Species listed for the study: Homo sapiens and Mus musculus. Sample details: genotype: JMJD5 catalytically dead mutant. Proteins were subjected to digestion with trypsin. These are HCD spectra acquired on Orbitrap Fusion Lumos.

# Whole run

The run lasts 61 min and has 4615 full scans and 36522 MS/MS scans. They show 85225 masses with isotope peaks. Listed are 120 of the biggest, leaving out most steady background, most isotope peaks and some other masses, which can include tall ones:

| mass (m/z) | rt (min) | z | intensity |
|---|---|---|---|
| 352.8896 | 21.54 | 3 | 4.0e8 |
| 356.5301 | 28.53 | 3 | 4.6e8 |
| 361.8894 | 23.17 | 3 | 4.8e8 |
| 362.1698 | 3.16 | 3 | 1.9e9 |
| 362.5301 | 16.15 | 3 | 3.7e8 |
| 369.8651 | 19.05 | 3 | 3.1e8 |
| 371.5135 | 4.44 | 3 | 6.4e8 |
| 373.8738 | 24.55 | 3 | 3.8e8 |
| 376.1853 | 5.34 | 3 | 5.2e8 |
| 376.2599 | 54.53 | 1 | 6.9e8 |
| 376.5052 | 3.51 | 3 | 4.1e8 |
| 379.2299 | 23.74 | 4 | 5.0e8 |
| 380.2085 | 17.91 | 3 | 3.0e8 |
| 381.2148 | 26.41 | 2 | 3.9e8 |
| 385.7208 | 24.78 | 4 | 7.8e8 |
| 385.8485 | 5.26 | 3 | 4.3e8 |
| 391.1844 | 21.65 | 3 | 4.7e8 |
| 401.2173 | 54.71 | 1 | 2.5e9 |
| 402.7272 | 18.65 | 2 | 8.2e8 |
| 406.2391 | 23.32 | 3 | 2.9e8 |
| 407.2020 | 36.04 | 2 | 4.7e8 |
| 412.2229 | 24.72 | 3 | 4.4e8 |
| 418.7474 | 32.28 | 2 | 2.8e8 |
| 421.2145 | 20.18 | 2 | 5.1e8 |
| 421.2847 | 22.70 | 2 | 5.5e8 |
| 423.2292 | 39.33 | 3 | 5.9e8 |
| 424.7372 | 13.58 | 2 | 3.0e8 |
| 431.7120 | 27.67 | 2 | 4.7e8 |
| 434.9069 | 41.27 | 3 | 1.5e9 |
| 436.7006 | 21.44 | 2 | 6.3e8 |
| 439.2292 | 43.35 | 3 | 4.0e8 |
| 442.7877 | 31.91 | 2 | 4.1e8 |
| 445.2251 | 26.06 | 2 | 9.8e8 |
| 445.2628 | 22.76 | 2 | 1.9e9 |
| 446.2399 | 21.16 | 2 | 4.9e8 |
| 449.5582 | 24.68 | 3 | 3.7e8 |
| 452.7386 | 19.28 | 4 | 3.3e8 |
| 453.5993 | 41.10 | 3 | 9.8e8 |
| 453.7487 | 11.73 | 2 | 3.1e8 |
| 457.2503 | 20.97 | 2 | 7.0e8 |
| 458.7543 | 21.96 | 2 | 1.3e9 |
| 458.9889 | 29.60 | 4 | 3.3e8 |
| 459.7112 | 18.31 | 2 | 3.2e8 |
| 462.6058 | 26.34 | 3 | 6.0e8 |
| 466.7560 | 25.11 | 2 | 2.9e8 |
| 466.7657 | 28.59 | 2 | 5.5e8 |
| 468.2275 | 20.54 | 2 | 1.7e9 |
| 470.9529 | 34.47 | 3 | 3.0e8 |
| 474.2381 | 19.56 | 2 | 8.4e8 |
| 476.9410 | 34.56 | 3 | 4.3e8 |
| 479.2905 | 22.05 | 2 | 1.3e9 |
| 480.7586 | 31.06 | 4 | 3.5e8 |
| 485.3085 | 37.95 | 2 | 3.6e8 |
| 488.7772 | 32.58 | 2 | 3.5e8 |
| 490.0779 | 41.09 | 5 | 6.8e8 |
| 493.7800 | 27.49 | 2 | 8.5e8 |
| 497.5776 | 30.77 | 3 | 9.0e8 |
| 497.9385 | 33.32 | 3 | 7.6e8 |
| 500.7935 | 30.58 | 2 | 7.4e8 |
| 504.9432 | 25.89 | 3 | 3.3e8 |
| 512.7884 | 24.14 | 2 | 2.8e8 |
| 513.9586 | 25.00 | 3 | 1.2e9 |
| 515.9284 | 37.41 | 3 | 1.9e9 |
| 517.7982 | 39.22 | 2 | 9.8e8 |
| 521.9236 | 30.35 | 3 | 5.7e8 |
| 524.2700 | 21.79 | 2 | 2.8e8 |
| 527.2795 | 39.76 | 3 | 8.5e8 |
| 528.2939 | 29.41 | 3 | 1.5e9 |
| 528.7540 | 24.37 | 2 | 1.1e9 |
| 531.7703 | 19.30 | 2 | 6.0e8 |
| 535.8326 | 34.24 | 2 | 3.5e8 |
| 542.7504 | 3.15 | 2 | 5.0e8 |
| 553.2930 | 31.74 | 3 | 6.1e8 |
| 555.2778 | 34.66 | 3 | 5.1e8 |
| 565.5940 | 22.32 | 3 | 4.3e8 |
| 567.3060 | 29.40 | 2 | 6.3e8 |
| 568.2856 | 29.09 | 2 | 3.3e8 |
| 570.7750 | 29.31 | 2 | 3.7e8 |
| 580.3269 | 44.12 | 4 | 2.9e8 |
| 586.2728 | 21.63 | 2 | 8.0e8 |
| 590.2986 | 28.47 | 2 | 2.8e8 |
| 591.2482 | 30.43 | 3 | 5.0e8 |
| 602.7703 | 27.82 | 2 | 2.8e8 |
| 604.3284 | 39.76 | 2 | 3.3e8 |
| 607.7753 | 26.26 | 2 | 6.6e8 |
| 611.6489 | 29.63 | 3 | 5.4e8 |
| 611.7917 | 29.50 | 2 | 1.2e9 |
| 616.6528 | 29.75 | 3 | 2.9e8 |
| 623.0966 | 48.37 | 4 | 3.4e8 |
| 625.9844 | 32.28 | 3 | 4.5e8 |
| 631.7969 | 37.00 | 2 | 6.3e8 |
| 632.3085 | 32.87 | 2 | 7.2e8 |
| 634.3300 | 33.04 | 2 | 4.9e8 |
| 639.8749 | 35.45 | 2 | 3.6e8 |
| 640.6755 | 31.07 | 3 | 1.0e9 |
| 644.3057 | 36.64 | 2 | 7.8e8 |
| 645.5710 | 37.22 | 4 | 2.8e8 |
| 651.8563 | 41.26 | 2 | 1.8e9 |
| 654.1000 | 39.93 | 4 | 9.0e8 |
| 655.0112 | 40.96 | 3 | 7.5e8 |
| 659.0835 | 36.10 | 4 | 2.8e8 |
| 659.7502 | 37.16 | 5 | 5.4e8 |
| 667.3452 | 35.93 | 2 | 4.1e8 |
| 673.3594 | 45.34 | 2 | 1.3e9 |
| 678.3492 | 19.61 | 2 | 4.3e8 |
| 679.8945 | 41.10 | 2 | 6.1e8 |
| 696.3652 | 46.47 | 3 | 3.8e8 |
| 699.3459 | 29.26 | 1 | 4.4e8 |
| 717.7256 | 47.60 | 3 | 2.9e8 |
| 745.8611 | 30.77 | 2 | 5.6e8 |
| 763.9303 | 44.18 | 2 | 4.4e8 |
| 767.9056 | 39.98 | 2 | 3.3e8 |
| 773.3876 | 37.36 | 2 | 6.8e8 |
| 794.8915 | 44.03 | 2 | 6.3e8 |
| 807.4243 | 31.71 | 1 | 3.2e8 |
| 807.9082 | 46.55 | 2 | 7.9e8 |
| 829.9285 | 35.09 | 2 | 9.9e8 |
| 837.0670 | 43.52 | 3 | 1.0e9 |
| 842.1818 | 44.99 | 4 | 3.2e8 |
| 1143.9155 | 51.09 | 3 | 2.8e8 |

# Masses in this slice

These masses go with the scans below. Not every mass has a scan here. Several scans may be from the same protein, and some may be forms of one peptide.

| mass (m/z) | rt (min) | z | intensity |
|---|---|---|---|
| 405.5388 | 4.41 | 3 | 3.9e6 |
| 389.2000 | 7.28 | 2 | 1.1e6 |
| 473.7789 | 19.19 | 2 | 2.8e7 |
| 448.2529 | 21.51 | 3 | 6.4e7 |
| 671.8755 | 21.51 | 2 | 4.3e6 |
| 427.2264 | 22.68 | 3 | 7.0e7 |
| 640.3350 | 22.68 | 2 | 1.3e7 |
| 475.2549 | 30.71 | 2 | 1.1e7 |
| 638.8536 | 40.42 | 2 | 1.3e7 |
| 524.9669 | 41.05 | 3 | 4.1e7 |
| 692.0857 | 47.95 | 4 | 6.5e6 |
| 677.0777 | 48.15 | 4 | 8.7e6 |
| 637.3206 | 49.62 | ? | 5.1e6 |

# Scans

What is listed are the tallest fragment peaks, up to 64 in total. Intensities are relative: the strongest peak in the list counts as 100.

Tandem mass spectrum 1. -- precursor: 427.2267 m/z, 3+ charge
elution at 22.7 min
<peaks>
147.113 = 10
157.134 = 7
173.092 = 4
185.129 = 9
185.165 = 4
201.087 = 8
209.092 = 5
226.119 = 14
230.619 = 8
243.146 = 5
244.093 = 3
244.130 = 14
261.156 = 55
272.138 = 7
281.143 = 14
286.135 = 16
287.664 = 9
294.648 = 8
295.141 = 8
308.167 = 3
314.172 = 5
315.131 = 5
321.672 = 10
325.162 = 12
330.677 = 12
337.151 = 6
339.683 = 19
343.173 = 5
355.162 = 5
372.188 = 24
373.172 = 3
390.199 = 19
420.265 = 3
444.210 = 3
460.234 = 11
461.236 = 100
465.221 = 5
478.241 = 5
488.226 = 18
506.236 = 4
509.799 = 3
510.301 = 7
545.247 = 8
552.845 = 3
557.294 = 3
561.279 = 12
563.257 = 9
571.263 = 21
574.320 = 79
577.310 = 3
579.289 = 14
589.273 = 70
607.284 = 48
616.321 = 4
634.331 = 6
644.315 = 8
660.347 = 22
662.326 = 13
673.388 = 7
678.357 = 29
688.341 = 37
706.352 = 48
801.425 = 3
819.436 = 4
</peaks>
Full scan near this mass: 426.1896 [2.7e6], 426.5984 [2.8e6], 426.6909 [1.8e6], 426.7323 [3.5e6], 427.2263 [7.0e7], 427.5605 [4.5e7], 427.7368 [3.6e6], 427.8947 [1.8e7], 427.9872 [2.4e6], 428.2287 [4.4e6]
Fragment annotation: 147.113 is y1 | 157.134 is int. LA-28 | 173.092 is int. AE-28 | 185.129 is int. LA | 201.087 is int. AE | 243.146 is y2-18 | 244.093 is int. EN | 244.130 is y2-17 | 261.156 is y2 | 287.664 is y5(2+) | 295.141 is b5-18(2+) | 314.172 is int. LAE | 315.131 is int. AEN | 325.162 is b3-18 | 343.173 is b3 | 372.188 is y3-18 | 373.172 is y3-17 | 390.199 is y3 | 444.210 is y4-17 | 461.236 is y4 | 478.241 is a4 | 488.226 is b4-18 | 506.236 is b4 | 557.294 is y5-17 | 574.320 is y5 | 579.289 is a5 | 589.273 is b5-18 | 607.284 is b5 | 673.388 is y6 | 678.357 is a6 | 688.341 is b6-18 | 706.352 is b6 | 801.425 is b7-18 | 819.436 is b7
Sequences that fit:
- EGRYTVLAENK [0.99]

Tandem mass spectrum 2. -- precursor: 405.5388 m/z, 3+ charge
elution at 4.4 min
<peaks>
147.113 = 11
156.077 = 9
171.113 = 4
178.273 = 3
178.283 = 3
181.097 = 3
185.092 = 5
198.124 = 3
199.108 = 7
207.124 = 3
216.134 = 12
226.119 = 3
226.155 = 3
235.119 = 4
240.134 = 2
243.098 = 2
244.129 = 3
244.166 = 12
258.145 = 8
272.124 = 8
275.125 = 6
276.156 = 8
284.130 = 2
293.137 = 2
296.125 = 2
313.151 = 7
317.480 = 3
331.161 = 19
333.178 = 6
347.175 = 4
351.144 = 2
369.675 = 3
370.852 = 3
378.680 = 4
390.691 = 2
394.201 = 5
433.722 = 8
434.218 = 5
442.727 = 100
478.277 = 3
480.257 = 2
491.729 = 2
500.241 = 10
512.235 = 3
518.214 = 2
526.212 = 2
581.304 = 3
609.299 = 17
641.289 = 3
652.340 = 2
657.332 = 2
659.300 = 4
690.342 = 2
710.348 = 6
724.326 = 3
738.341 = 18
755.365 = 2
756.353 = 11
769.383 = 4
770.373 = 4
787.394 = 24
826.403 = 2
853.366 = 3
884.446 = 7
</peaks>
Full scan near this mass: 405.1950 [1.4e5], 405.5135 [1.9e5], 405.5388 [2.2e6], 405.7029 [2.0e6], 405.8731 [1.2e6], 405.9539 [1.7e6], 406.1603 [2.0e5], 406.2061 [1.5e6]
Fragment annotation: 147.113 is y1 | 198.124 is b2-18 | 199.108 is b2-17 | 216.134 is b2 | 244.129 is int. KD | 258.145 is y2-18 | 276.156 is y2 | 313.151 is b3-18 | 331.161 is b3 | 394.201 is y6(2+) | 433.722 is y7-18(2+) | 434.218 is y7-17(2+) | 442.727 is y7(2+) | 480.257 is int. PPRE | 491.729 is y8-17(2+) | 500.241 is y8(2+) | 609.299 is int. PPREE | 641.289 is int. PREEE | 690.342 is y5 | 738.341 is int. PPREEE | 769.383 is y6-18 | 770.373 is y6-17 | 787.394 is y6 | 884.446 is y7
Sequences that fit:
- SKDPPREEEK [0.99]

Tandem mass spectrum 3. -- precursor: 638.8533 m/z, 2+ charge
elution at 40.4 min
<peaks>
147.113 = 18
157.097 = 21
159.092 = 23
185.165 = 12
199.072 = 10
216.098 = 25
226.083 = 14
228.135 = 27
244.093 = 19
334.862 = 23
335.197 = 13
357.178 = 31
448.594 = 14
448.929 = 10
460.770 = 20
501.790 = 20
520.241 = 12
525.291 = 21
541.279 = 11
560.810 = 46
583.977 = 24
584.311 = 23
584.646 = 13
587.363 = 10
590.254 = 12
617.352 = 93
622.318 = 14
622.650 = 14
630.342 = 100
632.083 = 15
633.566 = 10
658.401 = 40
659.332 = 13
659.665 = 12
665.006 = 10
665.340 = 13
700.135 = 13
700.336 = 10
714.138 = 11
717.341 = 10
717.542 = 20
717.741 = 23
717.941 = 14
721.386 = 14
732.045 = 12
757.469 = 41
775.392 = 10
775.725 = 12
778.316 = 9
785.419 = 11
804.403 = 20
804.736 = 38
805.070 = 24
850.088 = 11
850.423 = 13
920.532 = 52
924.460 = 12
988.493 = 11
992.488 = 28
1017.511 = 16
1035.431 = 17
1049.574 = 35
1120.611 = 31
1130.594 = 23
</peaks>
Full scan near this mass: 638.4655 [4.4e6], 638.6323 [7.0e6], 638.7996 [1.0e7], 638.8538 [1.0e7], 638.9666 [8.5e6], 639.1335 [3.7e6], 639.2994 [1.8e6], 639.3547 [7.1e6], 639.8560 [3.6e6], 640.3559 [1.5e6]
Fragment annotation: 147.113 is y1 | 157.097 is b1 | 228.135 is b2 | 357.178 is b3 | 460.770 is y8(2+) | 520.241 is b4 | 525.291 is y9(2+) | 560.810 is y10(2+) | 587.363 is y5 | 630.342 is prec-17(2+) | 658.401 is y6 | 757.469 is y7 | 920.532 is y8 | 1017.511 is b9 | 1049.574 is y9 | 1120.611 is y10 | 1130.594 is b10
Sequences that fit:
- (carb)-LAEYVARNGLK [0.80]
- something else [0.20]

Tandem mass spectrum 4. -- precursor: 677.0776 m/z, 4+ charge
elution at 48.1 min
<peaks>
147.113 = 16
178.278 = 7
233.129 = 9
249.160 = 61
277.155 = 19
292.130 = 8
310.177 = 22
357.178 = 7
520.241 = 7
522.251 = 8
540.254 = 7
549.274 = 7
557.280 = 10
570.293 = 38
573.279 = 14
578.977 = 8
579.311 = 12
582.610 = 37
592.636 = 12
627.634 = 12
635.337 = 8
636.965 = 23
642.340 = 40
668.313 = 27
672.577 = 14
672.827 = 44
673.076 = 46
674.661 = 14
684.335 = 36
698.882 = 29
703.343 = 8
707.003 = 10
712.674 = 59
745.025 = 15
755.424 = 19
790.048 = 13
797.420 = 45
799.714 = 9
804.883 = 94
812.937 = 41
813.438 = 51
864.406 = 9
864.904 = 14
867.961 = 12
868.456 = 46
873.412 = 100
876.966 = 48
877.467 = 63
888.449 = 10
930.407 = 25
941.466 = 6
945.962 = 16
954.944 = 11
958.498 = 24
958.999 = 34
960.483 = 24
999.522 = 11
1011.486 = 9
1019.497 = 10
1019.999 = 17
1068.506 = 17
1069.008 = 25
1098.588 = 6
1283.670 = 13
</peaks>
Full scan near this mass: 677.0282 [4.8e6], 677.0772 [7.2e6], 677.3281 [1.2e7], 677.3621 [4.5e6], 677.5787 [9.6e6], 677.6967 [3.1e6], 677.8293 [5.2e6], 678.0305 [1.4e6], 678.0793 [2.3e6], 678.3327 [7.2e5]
Fragment annotation: 147.113 is y1 | 310.177 is y2 | 540.254 is b5 | 549.274 is y8(2+) | 570.293 is y4 | 582.610 is b14(3+) | 592.636 is y13(3+) | 636.965 is b15(3+) | 668.313 is b6 | 672.577 is prec-18(4+) | 672.827 is prec-17(4+) | 673.076 is prec-17(4+) M+1 | 674.661 is b16(3+) | 684.335 is y5 | 712.674 is b17(3+) | 745.025 is b18(3+) | 797.420 is y6 | 804.883 is b13(2+) | 864.406 is b14-18(2+) | 864.904 is b14-17(2+) | 873.412 is b14(2+) | 888.449 is y13(2+) | 930.407 is b8 | 945.962 is y14(2+) | 954.944 is b15(2+) | 960.483 is y7 | 1011.486 is b16(2+) | 1019.497 is y15(2+) | 1019.999 is y15(2+) M+1 | 1068.506 is b17(2+) | 1069.008 is b17(2+) M+1
Sequences that fit:
- (pyro)-QARNSQFDFLRFDHYLNPYYK [0.99]
Probably co-isolated: IYQDLLGQVNHLLNSSSK, 3+, precursor 677.03. Ions: 277.155 is b2 | 520.241 is b4 | 522.251 is y5 | 635.337 is y6 | 999.522 is y9 | 1098.588 is y10 | 1283.670 is y12

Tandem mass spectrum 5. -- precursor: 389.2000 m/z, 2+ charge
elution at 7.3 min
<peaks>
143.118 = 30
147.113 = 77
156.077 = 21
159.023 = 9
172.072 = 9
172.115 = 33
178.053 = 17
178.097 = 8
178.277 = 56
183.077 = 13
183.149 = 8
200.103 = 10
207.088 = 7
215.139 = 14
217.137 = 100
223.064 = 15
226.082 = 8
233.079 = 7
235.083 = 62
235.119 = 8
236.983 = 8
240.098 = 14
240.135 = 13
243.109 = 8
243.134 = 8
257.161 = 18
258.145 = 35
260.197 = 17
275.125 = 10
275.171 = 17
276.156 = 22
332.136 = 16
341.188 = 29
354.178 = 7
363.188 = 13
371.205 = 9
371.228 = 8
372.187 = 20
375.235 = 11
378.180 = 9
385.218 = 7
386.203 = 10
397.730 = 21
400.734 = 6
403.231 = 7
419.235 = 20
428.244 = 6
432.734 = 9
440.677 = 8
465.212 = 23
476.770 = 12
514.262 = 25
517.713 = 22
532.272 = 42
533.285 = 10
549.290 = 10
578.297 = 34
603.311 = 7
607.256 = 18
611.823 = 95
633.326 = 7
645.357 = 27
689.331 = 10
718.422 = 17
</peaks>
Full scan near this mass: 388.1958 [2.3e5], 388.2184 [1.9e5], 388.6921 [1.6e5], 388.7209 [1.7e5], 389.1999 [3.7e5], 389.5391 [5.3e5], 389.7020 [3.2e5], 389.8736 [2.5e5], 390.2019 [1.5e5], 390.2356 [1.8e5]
Fragment annotation: 147.113 is y1 | 183.077 is b2-17 | 200.103 is b2 | 378.180 is y3 | 465.212 is y4 | 578.297 is y5 | 689.331 is y6-17
Sequences that fit:
- AQISC(cam)AK [0.90]

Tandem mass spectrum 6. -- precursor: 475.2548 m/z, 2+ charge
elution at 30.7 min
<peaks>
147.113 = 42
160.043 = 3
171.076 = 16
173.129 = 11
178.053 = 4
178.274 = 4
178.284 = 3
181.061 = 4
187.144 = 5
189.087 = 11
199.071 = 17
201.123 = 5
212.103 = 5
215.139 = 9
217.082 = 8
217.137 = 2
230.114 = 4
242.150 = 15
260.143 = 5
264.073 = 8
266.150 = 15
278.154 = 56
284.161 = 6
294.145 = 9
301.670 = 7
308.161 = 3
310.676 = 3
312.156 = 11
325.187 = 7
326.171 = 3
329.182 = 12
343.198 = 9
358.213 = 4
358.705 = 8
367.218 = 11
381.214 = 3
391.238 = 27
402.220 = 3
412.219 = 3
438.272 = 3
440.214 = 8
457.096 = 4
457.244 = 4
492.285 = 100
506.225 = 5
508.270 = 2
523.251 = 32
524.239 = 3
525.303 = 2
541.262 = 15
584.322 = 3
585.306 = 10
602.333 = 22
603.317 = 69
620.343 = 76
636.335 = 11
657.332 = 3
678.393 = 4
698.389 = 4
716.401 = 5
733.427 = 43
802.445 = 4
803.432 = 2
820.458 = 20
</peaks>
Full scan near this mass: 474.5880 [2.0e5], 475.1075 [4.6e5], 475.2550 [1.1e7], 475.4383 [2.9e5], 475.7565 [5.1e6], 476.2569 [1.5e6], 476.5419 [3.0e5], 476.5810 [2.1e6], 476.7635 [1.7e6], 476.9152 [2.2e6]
Fragment annotation: 147.113 is y1 | 173.129 is int. SL-28 | 187.144 is int. TL-28 | 189.087 is a2 | 199.071 is b2-18 | 201.123 is int. SL | 212.103 is int. QT-18 | 215.139 is int. TL | 217.082 is b2 | 230.114 is int. QT | 242.150 is int. LQ | 260.143 is y2-18 | 278.154 is y2 | 301.670 is y5-18(2+) | 310.676 is y5(2+) | 312.156 is b3-18 | 325.187 is int. LQT-18 | 329.182 is int. SLQ | 343.198 is int. LQT | 358.213 is y6-18(2+) | 358.705 is y6-17(2+) | 367.218 is y6(2+) | 391.238 is y3 | 402.220 is y7-17(2+) | 440.214 is b4-18 | 492.285 is y4 | 541.262 is b5-18 | 602.333 is y5-18 | 603.317 is y5-17 | 620.343 is y5 | 716.401 is y6-17 | 733.427 is y6 | 802.445 is y7-18 | 803.432 is y7-17 | 820.458 is y7
Sequences that fit:
- ESLQTLMK [0.99]

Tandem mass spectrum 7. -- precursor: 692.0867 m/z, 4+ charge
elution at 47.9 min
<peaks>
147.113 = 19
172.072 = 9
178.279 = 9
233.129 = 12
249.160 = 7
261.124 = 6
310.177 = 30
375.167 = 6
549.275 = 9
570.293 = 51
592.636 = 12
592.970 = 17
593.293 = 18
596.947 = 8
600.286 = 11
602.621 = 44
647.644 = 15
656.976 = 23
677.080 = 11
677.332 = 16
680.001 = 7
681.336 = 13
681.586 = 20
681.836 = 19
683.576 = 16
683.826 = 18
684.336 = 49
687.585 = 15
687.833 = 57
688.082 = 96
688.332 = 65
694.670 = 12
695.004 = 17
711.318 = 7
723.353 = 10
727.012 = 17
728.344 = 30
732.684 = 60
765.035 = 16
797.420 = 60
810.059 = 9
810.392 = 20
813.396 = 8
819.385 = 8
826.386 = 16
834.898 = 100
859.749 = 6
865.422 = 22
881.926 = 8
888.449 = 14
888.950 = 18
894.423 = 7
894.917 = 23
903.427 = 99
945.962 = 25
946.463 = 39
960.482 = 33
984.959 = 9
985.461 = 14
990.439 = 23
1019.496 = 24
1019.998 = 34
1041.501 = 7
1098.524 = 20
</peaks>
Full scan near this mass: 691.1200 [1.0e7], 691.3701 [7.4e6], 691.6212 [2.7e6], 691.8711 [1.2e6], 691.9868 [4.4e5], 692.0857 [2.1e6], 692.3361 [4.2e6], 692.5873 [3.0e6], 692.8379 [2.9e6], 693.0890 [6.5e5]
Compared with scan 4, the neutral mass is about 60.04 Da heavier. Recurring here: that scan's y5, y6, y7, y8(2+), y13(2+), y13(3+), y14(2+) and y15(2+). Shifted by that mass, divided by the ion's charge: that scan's b5 to 600.286, b6 to 728.344, b8 to 990.439, b13(2+) to 834.898, b14(2+) to 903.427.
Fragment annotation: 147.113 is y1 | 172.072 is b1 | 233.129 is int. PY-28 | 261.124 is int. PY | 310.177 is y2 | 375.167 is int. NPY | 549.275 is y8(2+) | 570.293 is y4 | 592.636 is y13(3+) | 592.970 is y13(3+) M+1 | 600.286 is b5 | 602.621 is b14(3+) | 656.976 is b15(3+) | 680.001 is y15(3+) | 684.336 is y5 | 687.585 is prec-18(4+) | 687.833 is prec-17(4+) | 688.082 is prec-17(4+) M+1 | 688.332 is prec-17(4+) M+2 | 694.670 is b16(3+) | 695.004 is b16(3+) M+1 | 711.318 is b6-17 | 728.344 is b6 | 732.684 is b17(3+) | 765.035 is b18(3+) | 797.420 is y6 | 819.385 is b19(3+) | 826.386 is b13-17(2+) | 834.898 is b13(2+) | 865.422 is y20(3+) | 888.449 is y13(2+) | 888.950 is y13(2+) M+1 | 894.423 is b14-18(2+) | 894.917 is b14-17(2+) | 903.427 is b14(2+) | 945.962 is y14(2+) | 946.463 is y14(2+) M+1 | 960.482 is y7 | 984.959 is b15(2+) | 985.461 is b15(2+) M+1 | 990.439 is b8 | 1019.496 is y15(2+) | 1019.998 is y15(2+) M+1 | 1041.501 is b16(2+) | 1098.524 is b17(2+)
Sequences that fit:
- (carb)-QARNSQFDFLRFDHYLNPYYK [0.80]
- something else [0.20]

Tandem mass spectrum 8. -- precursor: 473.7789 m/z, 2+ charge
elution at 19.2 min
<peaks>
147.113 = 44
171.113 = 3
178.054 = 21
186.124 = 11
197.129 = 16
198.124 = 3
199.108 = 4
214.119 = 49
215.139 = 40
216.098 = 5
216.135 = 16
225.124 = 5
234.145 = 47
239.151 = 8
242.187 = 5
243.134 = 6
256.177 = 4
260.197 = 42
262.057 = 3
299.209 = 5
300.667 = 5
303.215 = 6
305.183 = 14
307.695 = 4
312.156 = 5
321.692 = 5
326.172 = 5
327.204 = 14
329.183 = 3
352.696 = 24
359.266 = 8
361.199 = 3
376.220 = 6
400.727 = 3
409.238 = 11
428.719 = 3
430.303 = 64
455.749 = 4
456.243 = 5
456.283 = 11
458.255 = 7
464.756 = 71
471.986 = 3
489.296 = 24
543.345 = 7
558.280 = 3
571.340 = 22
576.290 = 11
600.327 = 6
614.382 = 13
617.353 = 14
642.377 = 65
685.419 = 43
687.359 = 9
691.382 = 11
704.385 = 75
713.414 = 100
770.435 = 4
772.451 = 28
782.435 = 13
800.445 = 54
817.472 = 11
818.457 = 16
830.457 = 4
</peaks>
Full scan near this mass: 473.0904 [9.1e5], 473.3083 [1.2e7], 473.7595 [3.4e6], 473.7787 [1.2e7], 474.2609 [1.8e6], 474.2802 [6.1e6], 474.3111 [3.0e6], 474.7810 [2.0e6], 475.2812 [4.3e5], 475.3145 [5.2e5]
Fragment annotation: 147.113 is y1 | 216.135 is y2-18 | 234.145 is y2 | 239.151 is b2-17 | 256.177 is b2 | 305.183 is y3 | 321.692 is b6(2+) | 376.220 is y4 | 400.727 is b8(2+) | 458.255 is b4 | 543.345 is a5 | 571.340 is b5 | 614.382 is a6 | 642.377 is b6 | 685.419 is a7 | 691.382 is y7 | 713.414 is b7 | 772.451 is a8 | 782.435 is b8-18 | 800.445 is b8 | 830.457 is y8-17
Sequences that fit:
- VRAMLAASK [0.99]

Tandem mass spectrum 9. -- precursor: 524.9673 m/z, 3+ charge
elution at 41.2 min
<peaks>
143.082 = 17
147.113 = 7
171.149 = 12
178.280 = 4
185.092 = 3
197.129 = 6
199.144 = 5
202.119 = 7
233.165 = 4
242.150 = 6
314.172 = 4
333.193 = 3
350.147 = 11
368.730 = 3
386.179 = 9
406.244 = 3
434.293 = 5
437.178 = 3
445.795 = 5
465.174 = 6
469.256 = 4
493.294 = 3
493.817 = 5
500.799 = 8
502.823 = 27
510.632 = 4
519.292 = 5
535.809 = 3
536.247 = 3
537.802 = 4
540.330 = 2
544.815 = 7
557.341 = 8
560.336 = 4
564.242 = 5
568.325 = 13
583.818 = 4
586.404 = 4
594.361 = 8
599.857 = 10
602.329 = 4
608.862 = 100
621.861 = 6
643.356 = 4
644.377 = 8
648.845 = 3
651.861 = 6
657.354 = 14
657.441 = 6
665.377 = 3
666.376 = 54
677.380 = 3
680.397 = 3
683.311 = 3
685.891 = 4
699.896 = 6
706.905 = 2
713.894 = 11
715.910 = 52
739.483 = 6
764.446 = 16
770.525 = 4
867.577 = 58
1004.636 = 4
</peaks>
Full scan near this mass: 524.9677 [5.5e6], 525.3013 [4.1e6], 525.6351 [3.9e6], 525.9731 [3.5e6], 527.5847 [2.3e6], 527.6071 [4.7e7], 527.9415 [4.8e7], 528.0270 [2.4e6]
Fragment annotation: 143.082 is b1 | 147.113 is y1 | 242.150 is b2 | 350.147 is int. PDH | 406.244 is y11(3+) | 434.293 is y8(2+) | 465.174 is int. DPDH | 502.823 is y9(2+) | 519.292 is prec-17(3+) | 560.336 is y10(2+) | 586.404 is y5 | 599.857 is y11-18(2+) | 608.862 is y11(2+) | 657.441 is y6 | 666.376 is y12(2+) | 706.905 is y13-18(2+) | 713.894 is b13(2+) | 715.910 is y13(2+) | 770.525 is y7 | 867.577 is y8 | 1004.636 is y9
Sequences that fit:
- (carb)-VVDPDHPLAALVRK [0.85]
- something else [0.15]

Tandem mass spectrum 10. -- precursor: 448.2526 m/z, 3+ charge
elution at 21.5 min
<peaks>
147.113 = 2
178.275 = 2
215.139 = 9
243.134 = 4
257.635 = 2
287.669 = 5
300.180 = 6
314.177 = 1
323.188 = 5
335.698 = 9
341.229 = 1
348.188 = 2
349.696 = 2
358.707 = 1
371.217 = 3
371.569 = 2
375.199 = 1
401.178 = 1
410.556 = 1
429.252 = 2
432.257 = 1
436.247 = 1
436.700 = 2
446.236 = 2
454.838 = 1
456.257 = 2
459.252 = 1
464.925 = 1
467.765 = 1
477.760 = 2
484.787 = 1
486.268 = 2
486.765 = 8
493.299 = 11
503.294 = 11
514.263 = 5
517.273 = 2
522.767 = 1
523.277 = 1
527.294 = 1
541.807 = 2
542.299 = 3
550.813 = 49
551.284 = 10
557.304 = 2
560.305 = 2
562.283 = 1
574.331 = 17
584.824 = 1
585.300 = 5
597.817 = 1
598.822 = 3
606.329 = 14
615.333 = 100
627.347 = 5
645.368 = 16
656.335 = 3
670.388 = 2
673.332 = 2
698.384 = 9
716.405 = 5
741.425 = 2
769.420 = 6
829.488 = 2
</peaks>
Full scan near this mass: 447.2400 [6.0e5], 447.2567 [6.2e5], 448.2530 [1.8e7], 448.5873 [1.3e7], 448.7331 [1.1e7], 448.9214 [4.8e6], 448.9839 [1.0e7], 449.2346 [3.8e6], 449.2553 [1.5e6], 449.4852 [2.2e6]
Fragment annotation: 147.113 is y1 | 215.139 is a2 | 243.134 is b2 | 257.635 is b4(2+) | 287.669 is y5(2+) | 314.177 is b5(2+) | 323.188 is y6(2+) | 341.229 is int. RLA | 349.696 is b6(2+) | 358.707 is y7(2+) | 401.178 is int. EDR | 410.556 is y11(3+) | 432.257 is y3 | 456.257 is int. DRLA | 484.787 is y9-17(2+) | 486.268 is y4-17 | 493.299 is y9(2+) | 503.294 is y4 | 514.263 is b4 | 541.807 is y10-18(2+) | 542.299 is y10-17(2+) | 550.813 is y10(2+) | 557.304 is y5-17 | 574.331 is y5 | 598.822 is b11(2+) | 606.329 is y11-18(2+) | 615.333 is y11(2+) | 627.347 is b5 | 645.368 is y6 | 670.388 is a6 | 698.384 is b6 | 716.405 is y7 | 741.425 is a7 | 769.420 is b7 | 829.488 is y8
Sequences that fit:
- LEDRLAAAAREK [0.99]

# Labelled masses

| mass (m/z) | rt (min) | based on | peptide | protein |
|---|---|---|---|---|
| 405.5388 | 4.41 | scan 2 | SKDPPREEEK | SFSWAP |
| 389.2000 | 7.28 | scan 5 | AQISC(cam)AK | MED29 |
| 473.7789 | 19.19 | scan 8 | VRAMLAASK | SFSWAP |
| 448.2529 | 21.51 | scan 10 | LEDRLAAAAREK | SFSWAP |
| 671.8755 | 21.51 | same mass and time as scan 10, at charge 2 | LEDRLAAAAREK | SFSWAP |
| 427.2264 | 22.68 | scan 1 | EGRYTVLAENK | SFSWAP |
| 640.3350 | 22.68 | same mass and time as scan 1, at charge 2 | EGRYTVLAENK | SFSWAP |
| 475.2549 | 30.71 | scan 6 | ESLQTLMK | MED29 |
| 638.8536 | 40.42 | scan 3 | (carb)-LAEYVARNGLK (uncertain) | SFSWAP, if the peptide is right |
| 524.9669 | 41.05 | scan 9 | (carb)-VVDPDHPLAALVRK | SFSWAP |
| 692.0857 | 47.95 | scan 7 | (carb)-QARNSQFDFLRFDHYLNPYYK (uncertain) | SFSWAP, if the peptide is right |
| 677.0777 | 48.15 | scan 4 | (pyro)-QARNSQFDFLRFDHYLNPYYK | SFSWAP |
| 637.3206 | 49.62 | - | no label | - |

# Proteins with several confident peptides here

- Scans 1, 2, 4, 8, 9 and 10: 6 peptides of Splicing factor, suppressor of white-apricot homolog (SFSWAP, Q12872). These scans cover residues 234-254, 262-272, 319-332, 655-666, 745-754 and 936-944 of its 951 residues. Scans 3 and 7 may belong here too.
- Scans 5 and 6: 2 peptides of Mediator of RNA polymerase II transcription subunit 29 (MED29, Q9NX70). These scans cover residues 69-76 and 166-172 of its 200 residues.